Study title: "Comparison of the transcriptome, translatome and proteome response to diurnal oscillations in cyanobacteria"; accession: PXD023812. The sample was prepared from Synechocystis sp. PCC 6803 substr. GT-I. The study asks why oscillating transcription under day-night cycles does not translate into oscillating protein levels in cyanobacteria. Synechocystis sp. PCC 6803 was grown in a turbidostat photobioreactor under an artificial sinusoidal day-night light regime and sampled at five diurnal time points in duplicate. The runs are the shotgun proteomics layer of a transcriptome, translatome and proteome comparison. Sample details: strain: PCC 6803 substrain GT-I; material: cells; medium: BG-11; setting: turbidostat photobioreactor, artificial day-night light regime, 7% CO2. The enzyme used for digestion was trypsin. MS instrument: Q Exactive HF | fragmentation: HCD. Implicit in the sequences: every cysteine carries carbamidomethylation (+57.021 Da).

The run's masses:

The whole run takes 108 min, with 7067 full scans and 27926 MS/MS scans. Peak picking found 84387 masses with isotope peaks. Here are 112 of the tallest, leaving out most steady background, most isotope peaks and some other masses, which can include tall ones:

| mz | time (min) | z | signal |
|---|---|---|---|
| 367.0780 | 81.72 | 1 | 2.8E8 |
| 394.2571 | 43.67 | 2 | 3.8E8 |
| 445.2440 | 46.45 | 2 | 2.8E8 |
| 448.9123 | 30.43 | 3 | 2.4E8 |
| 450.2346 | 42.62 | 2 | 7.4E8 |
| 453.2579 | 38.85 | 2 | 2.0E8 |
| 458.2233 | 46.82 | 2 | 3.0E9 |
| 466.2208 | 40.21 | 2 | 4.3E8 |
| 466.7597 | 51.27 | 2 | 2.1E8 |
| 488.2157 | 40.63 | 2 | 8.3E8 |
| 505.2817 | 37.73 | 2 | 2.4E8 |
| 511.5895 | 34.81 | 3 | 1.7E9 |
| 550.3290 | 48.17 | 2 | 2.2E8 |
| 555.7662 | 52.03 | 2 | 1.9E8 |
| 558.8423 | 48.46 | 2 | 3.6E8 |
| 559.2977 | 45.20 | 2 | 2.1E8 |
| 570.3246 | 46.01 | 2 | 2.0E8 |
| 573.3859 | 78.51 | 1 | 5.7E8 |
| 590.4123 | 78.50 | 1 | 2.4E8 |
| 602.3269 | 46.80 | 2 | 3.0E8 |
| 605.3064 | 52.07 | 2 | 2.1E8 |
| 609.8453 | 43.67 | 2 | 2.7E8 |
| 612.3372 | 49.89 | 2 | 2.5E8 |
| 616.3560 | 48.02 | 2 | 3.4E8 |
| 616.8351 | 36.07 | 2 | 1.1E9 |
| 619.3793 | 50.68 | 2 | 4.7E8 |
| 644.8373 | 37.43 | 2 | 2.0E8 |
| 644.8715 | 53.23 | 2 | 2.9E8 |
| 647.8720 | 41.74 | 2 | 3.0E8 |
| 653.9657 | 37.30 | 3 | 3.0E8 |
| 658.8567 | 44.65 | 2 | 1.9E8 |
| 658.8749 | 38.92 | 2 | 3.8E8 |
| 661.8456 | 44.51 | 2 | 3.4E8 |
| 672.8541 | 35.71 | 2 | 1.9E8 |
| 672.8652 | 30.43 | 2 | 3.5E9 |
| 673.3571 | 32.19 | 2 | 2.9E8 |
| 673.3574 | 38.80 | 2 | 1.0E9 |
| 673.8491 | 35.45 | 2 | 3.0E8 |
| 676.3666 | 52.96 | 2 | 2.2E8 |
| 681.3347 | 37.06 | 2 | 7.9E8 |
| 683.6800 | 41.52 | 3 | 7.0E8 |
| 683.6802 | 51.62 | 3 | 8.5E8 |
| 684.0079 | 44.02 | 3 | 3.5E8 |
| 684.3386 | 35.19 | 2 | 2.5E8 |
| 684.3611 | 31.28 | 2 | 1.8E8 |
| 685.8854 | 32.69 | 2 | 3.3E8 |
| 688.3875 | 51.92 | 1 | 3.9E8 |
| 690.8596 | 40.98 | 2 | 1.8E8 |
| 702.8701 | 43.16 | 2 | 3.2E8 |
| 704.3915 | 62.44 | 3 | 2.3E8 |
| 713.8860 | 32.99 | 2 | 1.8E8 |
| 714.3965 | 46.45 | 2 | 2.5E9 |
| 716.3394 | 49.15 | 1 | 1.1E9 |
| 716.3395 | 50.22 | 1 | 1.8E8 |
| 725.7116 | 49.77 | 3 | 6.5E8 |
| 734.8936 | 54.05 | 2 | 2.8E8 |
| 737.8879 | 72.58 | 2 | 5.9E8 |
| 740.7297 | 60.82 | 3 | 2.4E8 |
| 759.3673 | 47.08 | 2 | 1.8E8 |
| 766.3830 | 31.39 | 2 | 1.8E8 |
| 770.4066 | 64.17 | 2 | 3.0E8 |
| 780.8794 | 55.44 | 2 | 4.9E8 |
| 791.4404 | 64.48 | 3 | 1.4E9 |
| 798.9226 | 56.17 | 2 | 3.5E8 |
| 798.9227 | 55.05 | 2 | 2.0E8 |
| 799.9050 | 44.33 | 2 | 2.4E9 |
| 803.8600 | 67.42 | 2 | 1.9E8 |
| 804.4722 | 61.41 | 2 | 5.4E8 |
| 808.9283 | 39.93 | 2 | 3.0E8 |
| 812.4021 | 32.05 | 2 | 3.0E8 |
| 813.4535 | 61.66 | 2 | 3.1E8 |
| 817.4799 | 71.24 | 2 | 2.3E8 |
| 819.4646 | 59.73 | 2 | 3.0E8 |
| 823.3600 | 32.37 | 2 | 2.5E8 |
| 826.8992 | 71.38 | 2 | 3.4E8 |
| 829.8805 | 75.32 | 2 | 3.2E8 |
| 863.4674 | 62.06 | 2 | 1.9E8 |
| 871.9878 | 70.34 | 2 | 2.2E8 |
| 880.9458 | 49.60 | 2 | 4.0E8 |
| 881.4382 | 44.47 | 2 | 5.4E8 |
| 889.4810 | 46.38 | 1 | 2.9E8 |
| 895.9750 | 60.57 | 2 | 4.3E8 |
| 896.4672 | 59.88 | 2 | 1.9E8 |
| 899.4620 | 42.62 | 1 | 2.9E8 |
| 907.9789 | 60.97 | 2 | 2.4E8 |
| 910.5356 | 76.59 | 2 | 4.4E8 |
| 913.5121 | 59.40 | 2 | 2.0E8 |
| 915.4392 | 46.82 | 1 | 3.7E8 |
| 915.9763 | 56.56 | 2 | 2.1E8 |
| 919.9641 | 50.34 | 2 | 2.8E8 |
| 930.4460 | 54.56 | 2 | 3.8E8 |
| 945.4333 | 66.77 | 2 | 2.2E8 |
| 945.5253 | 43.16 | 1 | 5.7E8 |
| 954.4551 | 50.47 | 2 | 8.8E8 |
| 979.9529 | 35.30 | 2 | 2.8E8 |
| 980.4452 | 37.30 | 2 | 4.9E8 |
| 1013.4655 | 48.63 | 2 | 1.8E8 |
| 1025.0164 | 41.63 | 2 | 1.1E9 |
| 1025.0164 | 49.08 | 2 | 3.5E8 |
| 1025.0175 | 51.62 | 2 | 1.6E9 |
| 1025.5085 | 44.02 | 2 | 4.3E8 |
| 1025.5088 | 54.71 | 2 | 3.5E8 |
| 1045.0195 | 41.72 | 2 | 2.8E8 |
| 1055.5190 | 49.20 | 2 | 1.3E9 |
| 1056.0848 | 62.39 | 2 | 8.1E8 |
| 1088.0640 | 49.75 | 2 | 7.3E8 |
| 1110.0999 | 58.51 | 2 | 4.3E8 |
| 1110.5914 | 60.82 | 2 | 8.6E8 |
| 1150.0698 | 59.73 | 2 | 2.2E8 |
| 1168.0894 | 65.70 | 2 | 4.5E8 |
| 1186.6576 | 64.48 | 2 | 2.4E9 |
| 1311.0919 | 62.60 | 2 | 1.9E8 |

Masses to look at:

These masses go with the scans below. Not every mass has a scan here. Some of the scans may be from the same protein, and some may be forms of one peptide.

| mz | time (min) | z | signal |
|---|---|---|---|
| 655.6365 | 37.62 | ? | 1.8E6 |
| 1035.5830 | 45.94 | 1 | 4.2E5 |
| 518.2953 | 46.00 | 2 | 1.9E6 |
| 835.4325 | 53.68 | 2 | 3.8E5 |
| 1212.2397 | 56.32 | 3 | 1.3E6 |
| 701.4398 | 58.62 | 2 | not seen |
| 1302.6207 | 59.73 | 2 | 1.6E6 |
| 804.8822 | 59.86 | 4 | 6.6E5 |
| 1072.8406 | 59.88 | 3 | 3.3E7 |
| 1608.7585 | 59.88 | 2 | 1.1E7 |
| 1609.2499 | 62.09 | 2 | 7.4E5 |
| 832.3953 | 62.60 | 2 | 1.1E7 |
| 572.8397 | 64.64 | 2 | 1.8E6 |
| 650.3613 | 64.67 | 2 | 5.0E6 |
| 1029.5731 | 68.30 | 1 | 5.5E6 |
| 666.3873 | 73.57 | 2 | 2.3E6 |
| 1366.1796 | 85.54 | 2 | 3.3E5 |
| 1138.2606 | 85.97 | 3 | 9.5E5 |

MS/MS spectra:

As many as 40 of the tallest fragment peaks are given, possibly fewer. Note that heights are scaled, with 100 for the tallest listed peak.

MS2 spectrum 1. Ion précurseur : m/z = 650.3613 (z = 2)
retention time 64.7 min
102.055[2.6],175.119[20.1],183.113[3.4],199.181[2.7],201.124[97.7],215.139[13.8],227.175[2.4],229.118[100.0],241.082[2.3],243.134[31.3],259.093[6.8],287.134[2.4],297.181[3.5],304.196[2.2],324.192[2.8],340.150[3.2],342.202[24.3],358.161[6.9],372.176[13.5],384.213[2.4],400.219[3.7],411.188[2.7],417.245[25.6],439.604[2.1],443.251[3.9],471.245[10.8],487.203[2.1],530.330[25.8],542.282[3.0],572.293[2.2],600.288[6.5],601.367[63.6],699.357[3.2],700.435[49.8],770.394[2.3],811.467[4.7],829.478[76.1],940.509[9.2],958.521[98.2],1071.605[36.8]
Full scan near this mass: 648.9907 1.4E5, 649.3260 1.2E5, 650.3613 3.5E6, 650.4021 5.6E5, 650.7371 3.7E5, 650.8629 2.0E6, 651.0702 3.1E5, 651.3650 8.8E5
Peak labels: 229.118 b2, 958.521 y8, 201.124 a2, 829.478 y7, 601.367 y5, 700.435 y6, 1071.605 y9, 243.134 internal LE, 530.330 y4, 417.245 y3, 342.202 b3, 175.119 y1, 215.139 internal LE-CO, 372.176 internal LEE, 471.245 b4, 940.509 y8-H2O, 358.161 internal EEV, 259.093 internal EE, 600.288 b5, 811.467 y7-H2O, 443.251 a4, 400.219 y3-NH3, 699.357 b6, 340.150 internal EEV-H2O, 324.192 b3-H2O, 199.181 internal LL-CO, 102.055 imm E, 287.134 y2-NH3, 227.175 internal LL, 770.394 b7, 241.082 internal EE-H2O, 572.293 a5
Top hit: DLLEEVAILER (near certain)
Protein: Ribosome-binding ATPase YchF (ychF, P73886)

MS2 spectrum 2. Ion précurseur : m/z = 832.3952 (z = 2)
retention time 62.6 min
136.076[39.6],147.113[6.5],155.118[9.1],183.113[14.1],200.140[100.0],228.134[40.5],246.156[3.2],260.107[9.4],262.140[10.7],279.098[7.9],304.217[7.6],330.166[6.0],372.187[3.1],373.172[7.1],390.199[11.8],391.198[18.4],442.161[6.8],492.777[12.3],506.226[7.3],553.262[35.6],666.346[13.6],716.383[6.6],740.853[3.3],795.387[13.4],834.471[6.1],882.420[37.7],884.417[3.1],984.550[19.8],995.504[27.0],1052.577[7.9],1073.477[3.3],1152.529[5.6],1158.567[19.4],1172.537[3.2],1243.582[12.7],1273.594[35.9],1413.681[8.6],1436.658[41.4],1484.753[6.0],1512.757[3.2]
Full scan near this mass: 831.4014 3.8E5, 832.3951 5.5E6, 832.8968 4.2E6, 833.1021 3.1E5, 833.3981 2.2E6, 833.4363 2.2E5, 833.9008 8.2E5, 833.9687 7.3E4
Peak labels: 200.140 a2, 1436.658 y11, 228.134 b2, 136.076 imm Y, 882.420 y7, 1273.594 y10, 553.262 y4, 995.504 y8, 1158.567 y9, 391.198 b3, 666.346 y5, 795.387 y6, 390.199 y3, 262.140 y2, 279.098 internal YD, 506.226 b4, 373.172 y3-NH3, 442.161 internal YDY, 147.113 y1, 330.166 internal LSE, 372.187 y3-H2O
Top hit: NLYDYLSEIYQDK (near certain)
Protein: Slr0658 protein (slr0658, P74570)

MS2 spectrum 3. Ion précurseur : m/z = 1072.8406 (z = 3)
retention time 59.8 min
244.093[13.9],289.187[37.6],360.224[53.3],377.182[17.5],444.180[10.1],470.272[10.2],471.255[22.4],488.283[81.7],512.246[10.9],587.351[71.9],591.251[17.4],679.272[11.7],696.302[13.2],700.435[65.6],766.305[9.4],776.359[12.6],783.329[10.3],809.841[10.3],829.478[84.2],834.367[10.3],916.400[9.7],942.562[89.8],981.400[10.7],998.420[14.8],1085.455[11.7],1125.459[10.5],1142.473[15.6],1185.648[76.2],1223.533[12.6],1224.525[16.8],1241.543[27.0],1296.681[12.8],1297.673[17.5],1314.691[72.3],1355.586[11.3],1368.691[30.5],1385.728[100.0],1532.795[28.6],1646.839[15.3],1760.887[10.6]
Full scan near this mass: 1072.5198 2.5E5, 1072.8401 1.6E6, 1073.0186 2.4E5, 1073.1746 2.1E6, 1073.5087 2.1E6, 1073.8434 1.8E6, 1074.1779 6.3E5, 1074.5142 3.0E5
Peak labels: 1385.728 y13, 942.562 y9, 829.478 y8, 488.283 y5, 1185.648 y11, 1314.691 y12, 587.351 y6, 700.435 y7, 360.224 y4, 289.187 y3, 1368.691 y13-NH3, 1532.795 y14, 1241.543 b13, 471.255 y5-NH3, 377.182 b3, 1297.673 y12-NH3, 1224.525 b13-NH3, 1142.473 b12, 1646.839 y15, 998.420 b10, 244.093 internal EN, 696.302 b6, 1296.681 y12-H2O, 1223.533 b13-H2O, 1085.455 b11, 679.272 b6-NH3, 1355.586 b14, 981.400 b10-NH3, 1760.887 y16, 783.329 b7, 766.305 b7-NH3
Top hit: VNYN(deam)GFSGSASGVNTNNFAENELELVQAAAK (very likely)
Protein: Photosystem I reaction center subunit IV (psaE, P12975)

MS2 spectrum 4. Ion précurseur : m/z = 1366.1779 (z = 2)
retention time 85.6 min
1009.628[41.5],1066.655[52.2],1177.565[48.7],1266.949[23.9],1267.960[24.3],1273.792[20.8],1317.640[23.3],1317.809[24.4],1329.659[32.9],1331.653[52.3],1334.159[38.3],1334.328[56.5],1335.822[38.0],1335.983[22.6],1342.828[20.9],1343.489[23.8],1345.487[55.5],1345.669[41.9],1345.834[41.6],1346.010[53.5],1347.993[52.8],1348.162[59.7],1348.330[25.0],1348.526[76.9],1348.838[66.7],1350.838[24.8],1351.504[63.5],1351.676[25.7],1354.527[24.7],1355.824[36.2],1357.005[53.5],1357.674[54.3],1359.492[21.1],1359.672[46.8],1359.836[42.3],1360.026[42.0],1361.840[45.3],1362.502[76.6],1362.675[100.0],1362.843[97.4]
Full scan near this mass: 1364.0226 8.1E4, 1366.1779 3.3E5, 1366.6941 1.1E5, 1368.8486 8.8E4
Peak labels: none
Top hit: unassigned

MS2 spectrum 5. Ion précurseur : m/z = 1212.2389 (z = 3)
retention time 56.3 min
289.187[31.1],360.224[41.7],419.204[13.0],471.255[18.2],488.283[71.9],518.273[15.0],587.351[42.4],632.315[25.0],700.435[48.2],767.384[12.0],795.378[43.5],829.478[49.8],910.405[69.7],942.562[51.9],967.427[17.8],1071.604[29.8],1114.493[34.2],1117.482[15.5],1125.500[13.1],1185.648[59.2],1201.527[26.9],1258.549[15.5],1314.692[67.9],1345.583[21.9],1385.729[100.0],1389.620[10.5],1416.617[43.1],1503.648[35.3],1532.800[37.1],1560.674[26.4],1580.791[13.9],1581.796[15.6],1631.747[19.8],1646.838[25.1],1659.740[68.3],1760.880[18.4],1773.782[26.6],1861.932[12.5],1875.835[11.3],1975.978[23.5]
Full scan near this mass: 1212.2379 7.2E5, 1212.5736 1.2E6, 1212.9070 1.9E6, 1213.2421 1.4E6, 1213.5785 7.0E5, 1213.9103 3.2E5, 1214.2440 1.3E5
Compared with scan 3, this peptide measures about 418.19 Da heavier. The peaks in common include scan 3's y8, y9, y11, y12, y13, y14, y15 and y16. Moved by the same mass: scan 3's b3 to 795.378 (b6 here), b6 to 1114.493 (b9 here), b7 to 1201.527 (b10 here), b10 to 1416.617 (b13 here), b11 to 1503.648 (b14 here).
Peak labels: 1385.729 y13, 488.283 y5, 910.405 b7, 1659.740 b16, 1314.692 y12, 1185.648 y11, 942.562 y9, 829.478 y8, 700.435 y7, 795.378 b6, 1416.617 b13, 587.351 y6, 360.224 y4, 1532.800 y14, 1503.648 b14, 1114.493 b9, 289.187 y3, 1071.604 y10, 1201.527 b10, 1773.782 b17, 1560.674 b15, 1646.838 y15, 632.315 b5, 1975.978 y18, 1345.583 b12, 1631.747 a16, 1760.880 y16, 471.255 y5-NH3, 967.427 b8, 1258.549 b11, 518.273 b4, 1125.500 b21(2+), 419.204 b3, 1861.932 y17, 767.384 a6
Top hit: FDRVNYN(deam)GFSGSASGVNTNNFAENELELVQAAAK (near certain)
Protein: Photosystem I reaction center subunit IV (psaE, P12975)

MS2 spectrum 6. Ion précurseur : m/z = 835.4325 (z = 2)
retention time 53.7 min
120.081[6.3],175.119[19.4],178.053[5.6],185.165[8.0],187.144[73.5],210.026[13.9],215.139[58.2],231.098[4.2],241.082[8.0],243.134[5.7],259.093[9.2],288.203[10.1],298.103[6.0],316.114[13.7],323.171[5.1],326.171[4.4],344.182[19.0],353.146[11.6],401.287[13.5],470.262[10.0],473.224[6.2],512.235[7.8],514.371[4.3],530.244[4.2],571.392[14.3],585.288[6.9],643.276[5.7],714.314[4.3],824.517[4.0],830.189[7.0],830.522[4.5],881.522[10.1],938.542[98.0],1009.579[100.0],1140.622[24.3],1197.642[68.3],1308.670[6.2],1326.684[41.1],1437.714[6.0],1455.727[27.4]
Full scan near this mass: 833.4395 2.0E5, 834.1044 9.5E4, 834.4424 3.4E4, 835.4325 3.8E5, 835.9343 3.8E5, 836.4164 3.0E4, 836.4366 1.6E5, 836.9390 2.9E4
Peak labels: none
Top hit: no peptide assigned

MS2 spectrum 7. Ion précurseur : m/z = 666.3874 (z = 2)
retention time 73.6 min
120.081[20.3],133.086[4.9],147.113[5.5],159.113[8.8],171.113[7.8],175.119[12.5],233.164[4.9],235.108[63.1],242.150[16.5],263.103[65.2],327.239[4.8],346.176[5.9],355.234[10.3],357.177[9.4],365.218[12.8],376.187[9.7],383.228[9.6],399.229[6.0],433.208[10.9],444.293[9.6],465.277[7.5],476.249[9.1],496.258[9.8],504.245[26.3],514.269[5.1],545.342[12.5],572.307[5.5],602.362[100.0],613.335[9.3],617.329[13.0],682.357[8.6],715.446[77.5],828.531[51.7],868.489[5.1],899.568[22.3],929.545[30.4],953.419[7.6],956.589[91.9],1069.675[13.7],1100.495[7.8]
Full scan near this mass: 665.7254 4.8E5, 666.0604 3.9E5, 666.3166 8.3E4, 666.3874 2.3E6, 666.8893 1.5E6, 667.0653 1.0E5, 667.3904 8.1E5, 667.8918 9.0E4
Peak labels: 602.362 y6, 956.589 y10, 715.446 y7, 263.103 b2, 235.108 a2, 828.531 y8, 504.245 b5, 899.568 y9, 120.081 imm F, 242.150 internal LGA, 1069.675 y11, 617.329 b6, 175.119 y1, 545.342 y5, 433.208 b4, 355.234 internal LGAL, 376.187 b3, 444.293 y4, 476.249 a5, 171.113 internal LG
Top hit: DFLGALLGTGLVR (near certain)
Protein: Sll1252 protein (sll1252, P74082)

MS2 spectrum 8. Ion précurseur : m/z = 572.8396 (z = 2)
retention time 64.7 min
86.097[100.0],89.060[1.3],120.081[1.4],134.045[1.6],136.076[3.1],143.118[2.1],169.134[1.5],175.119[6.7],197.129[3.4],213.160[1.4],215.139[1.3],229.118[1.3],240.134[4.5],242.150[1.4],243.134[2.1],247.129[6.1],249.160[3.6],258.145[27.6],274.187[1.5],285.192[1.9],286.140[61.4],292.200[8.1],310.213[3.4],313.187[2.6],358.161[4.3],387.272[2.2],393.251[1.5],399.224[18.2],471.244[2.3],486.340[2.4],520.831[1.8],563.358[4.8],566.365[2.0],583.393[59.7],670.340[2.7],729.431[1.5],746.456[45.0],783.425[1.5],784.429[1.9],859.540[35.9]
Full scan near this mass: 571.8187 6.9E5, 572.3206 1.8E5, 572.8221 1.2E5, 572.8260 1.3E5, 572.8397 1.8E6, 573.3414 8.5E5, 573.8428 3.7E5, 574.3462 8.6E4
Peak labels: 86.097 imm L/I, 286.140 b3, 583.393 y5, 746.456 y6, 859.540 y7, 258.145 a3, 399.224 b4, 292.200 y5(2+), 175.119 y1, 310.213 internal PVI, 197.129 internal PV, 136.076 imm Y, 486.340 y4, 387.272 y3, 566.365 y5-NH3, 729.431 y6-NH3, 274.187 y2, 169.134 internal PV-CO, 213.160 internal VI
Top hit: (fo)-SGILYPVIVR (toss-up) or S(fo)GILYPVIVR (long shot)
Positional isomers that this scan does not fully resolve.
Protein: Photosystem I reaction center subunit IV (psaE, P12975)

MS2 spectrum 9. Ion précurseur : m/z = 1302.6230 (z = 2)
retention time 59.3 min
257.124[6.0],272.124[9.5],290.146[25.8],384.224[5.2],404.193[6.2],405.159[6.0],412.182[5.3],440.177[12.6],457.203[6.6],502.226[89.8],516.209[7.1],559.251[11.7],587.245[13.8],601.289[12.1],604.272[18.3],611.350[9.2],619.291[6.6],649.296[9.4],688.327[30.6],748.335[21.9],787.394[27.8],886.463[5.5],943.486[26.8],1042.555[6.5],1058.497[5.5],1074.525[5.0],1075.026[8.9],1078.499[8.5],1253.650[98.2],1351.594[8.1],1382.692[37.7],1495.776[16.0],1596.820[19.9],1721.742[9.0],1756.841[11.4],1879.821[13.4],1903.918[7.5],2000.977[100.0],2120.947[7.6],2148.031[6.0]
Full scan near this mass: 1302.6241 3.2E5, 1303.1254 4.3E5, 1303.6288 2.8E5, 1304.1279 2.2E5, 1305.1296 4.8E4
Peak labels: 2000.977 y18, 1253.650 y12, 502.226 y4, 1382.692 y13, 688.327 y6, 787.394 y7, 943.486 y9, 290.146 y2, 748.335 internal PFCTIE, 1596.820 y15, 604.272 b6, 1495.776 y14, 587.245 b6-NH3, 440.177 b5-NH3, 601.289 y5, 1756.841 y16, 272.124 b3, 1075.026 y19(2+)+i, 1351.594 b12, 1903.918 y17, 457.203 b5, 619.291 internal PFCTI, 1042.555 y10, 404.193 internal AANF, 257.124 internal AAN, 2148.031 y19, 405.159 internal PFC, 886.463 y8, 1074.525 y19(2+)
Top hit: AEAANFPFCTIEPNVGVVSVPDDR (near certain)
Protein: Ribosome-binding ATPase YchF (ychF, P73886)
Probable second peptide in the scan: AIAQVGAISAGNDEEVGQMIANAMDK (2+, m/z 1302.13): 384.224 b4, 611.350 b7, 649.296 y6, 1078.499 y10, 1721.742 y16, 1879.821 y18, 2120.947 y21

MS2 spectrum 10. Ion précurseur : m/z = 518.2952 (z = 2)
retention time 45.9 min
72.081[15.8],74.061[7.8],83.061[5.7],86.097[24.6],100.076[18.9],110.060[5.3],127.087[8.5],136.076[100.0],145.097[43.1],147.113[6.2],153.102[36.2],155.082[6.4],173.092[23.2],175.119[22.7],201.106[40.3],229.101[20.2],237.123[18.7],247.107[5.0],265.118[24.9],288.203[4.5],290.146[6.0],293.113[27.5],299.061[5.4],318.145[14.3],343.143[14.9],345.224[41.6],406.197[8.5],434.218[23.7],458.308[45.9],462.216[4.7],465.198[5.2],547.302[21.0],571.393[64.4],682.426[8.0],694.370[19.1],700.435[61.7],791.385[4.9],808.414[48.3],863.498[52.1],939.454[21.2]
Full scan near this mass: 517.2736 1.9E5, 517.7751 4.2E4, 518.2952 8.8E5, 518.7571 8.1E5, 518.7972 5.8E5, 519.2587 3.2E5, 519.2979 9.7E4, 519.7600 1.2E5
Peak labels: 136.076 imm Y, 571.393 y5, 700.435 y6, 863.498 y7, 458.308 y4, 145.097 a2, 345.224 y3, 293.113 internal YE, 265.118 internal TY, 86.097 imm L/I, 173.092 b2, 175.119 y1, 237.123 internal TY-CO, 318.145 b3-H2O, 406.197 internal YEL, 682.426 y6-H2O, 74.061 imm T, 155.082 b2-H2O, 465.198 b4, 247.107 internal TY-H2O, 288.203 y2
Top hit: ATYELLGLR (near certain)
Protein: Ribosome-binding ATPase YchF (ychF, P73886)

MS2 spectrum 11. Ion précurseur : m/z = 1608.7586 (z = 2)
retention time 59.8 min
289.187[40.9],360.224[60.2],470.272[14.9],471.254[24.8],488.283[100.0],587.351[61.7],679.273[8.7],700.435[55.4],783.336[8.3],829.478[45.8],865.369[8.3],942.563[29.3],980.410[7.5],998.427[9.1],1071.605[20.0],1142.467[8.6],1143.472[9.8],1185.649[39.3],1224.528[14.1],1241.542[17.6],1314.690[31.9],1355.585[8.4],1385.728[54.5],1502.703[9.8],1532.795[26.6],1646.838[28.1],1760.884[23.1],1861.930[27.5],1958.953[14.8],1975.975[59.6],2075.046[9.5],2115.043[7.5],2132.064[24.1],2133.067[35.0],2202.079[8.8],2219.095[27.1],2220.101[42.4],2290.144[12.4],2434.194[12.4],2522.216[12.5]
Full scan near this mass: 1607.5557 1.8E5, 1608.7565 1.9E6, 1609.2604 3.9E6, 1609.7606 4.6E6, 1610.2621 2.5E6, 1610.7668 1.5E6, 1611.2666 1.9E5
Same neutral mass as scan 3, in a different charge state and at about the same time. Recurring here: that scan's y8, y9, y11, y12, y13, y14, y15 and y16.
Peak labels: 488.283 y5, 587.351 y6, 360.224 y4, 1975.975 y18, 700.435 y7, 1385.728 y13, 829.478 y8, 2220.101 y21+i, 289.187 y3, 1185.649 y11, 2133.067 y20+i, 1314.690 y12, 942.563 y9, 1646.838 y15, 1861.930 y17, 2219.095 y21, 1532.795 y14, 471.254 y5-NH3, 2132.064 y20, 1760.884 y16, 1071.605 y10, 1241.542 b13, 1958.953 y18-NH3, 1224.528 b13-NH3, 2290.144 y22, 2434.194 y24, 1143.472 b12+i, 2075.046 y19, 998.427 b10, 2202.079 y21-NH3, 679.273 b6-NH3, 1142.467 b12, 1355.585 b14, 783.336 b7, 2115.043 y20-NH3, 980.410 b10-H2O
Top hit: VNYN(deam)GFSGSASGVNTNNFAENELELVQAAAK (likely) or VN(deam)YNGFSGSASGVNTNNFAENELELVQAAAK (long shot)
Positional isomers that this scan does not fully resolve.
Protein: Photosystem I reaction center subunit IV (psaE, P12975)

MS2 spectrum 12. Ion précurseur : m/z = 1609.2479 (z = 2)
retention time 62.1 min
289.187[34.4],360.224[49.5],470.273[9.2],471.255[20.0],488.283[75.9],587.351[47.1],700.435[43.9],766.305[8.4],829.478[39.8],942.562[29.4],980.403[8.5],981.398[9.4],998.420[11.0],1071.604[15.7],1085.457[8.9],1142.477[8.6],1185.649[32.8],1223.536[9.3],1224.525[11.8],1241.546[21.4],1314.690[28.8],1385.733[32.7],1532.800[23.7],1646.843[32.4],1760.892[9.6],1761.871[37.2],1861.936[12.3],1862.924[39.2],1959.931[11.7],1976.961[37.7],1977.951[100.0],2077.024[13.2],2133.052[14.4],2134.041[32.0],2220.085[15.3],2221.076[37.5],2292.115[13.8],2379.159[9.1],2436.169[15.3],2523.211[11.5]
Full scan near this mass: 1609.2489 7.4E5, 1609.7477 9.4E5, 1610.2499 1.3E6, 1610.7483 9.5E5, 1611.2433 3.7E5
Peak labels: 488.283 y5, 360.224 y4, 587.351 y6, 700.435 y7, 829.478 y8, 1862.924 y17, 1976.961 y18, 2221.076 y21+i, 1761.871 y16, 289.187 y3, 1185.649 y11, 1385.733 y13, 1646.843 y15, 2134.041 y20+i, 942.562 y9, 1314.690 y12, 1532.800 y14, 1241.546 b13, 471.255 y5-NH3, 1071.604 y10, 2220.085 y21, 2133.052 y20, 1224.525 b13-NH3, 1959.931 y18-NH3, 998.420 b10, 981.398 b10-NH3, 1223.536 b13-H2O, 1085.457 b11, 1142.477 b12, 980.403 b10-H2O, 766.305 b7-NH3
Top hit: VNYN(deam)GFSGSASGVNTN(deam)NFAENELELVQAAAK (toss-up) or VNYN(deam)GFSGSASGVN(deam)TNNFAENELELVQAAAK (long shot) or VN(deam)YNGFSGSASGVNTN(deam)NFAENELELVQAAAK (long shot)
Positional isomers that this scan does not fully resolve.
Protein: Photosystem I reaction center subunit IV (psaE, P12975), if the peptide is right

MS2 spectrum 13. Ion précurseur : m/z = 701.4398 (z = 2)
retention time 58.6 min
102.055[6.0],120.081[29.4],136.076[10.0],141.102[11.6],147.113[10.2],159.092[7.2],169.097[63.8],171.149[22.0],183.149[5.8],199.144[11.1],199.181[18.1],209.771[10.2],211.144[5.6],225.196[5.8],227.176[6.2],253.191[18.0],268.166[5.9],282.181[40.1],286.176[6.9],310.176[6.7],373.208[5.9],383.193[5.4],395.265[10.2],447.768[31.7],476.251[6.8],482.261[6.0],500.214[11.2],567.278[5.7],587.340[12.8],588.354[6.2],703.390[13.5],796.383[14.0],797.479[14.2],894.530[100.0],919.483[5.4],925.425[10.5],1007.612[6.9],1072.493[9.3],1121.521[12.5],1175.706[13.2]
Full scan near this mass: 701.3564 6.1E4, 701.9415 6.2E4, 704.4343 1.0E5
Peak labels: 894.530 y8, 282.181 internal IPA, 447.768 y8(2+), 199.181 a2, 797.479 y7, 1175.706 y11, 587.340 y5, 395.265 b4, 147.113 y1, 1007.612 y9, 227.176 b2, 588.354 y11(2+), 102.055 imm E
Top hit: IIPALPPLPLTEK (near certain)
Protein: uroporphyrinogen-III C-methyltransferase (hemD, Q55562)

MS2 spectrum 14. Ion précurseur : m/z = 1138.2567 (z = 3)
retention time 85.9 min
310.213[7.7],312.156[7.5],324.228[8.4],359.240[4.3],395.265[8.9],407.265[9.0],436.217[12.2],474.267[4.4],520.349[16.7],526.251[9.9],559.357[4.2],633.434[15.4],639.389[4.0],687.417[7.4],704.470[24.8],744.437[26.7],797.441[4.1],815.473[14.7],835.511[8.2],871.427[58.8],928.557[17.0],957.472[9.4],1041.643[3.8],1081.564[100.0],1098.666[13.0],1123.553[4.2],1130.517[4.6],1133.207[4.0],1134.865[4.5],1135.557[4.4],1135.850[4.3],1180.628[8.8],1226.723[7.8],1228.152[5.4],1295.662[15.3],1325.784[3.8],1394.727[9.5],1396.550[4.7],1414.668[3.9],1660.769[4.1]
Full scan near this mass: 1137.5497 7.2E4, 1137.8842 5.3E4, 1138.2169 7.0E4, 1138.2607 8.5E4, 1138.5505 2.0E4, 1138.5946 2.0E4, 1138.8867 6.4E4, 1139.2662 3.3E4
Peak labels: 744.437 y8, 928.557 y10, 815.473 y9, 1098.666 y12, 957.472 b9, 1226.723 y13, 687.417 y7, 1228.152 y24(2+), 559.357 y5, 797.441 b8, 1660.769 b15, 1041.643 y11, 1325.784 y14
Top hit: LGVLDAVECPPTFCTPSELVQGILAGGASALLR via the M+1 peak (very likely)
Protein: N-acetylmuramic acid 6-phosphate etherase (murQ, P73585)

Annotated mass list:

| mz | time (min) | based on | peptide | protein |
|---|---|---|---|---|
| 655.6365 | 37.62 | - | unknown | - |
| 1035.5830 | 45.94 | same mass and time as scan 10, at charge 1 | ATYELLGLR | ychF |
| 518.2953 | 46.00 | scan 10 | ATYELLGLR | ychF |
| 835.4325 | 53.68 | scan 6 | unknown | - |
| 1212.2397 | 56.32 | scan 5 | FDRVNYN(deam)GFSGSASGVNTNNFAENELELVQAAAK | psaE |
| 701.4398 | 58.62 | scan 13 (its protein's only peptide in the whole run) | IIPALPPLPLTEK | hemD (rests on one peptide) |
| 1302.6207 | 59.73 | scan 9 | AEAANFPFCTIEPNVGVVSVPDDR | ychF |
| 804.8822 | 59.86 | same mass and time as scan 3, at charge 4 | VNYN(deam)GFSGSASGVNTNNFAENELELVQAAAK | psaE |
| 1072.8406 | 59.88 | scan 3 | VNYN(deam)GFSGSASGVNTNNFAENELELVQAAAK | psaE |
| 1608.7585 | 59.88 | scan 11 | VNYN(deam)GFSGSASGVNTNNFAENELELVQAAAK (site uncertain) | psaE |
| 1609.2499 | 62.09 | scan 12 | VNYN(deam)GFSGSASGVNTN(deam)NFAENELELVQAAAK (only a guess) | psaE, if the peptide is right |
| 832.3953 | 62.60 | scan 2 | NLYDYLSEIYQDK | Slr0658 protein (P74570) |
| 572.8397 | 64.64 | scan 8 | (fo)-SGILYPVIVR (site uncertain) | psaE |
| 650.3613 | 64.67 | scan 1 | DLLEEVAILER | ychF |
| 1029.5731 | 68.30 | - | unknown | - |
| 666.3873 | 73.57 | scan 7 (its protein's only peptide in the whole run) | DFLGALLGTGLVR | Sll1252 protein (P74082) (rests on one peptide) |
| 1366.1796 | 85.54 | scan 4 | unknown | - |
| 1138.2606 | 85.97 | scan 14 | LGVLDAVECPPTFCTPSELVQGILAGGASALLR via the M+1 peak | murQ |

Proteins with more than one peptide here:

- Scans 1, 9 and 10: 3 peptides of Ribosome-binding ATPase YchF (ychF, P73886). These scans cover residues 27-50, 156-166 and 272-280 of its 363 residues.
- Scans 3, 5, 8 and 11: 3 peptides of Photosystem I reaction center subunit IV (psaE, P12975). These scans cover residues 31-74 of its 74 residues. Scan 12 may belong here too.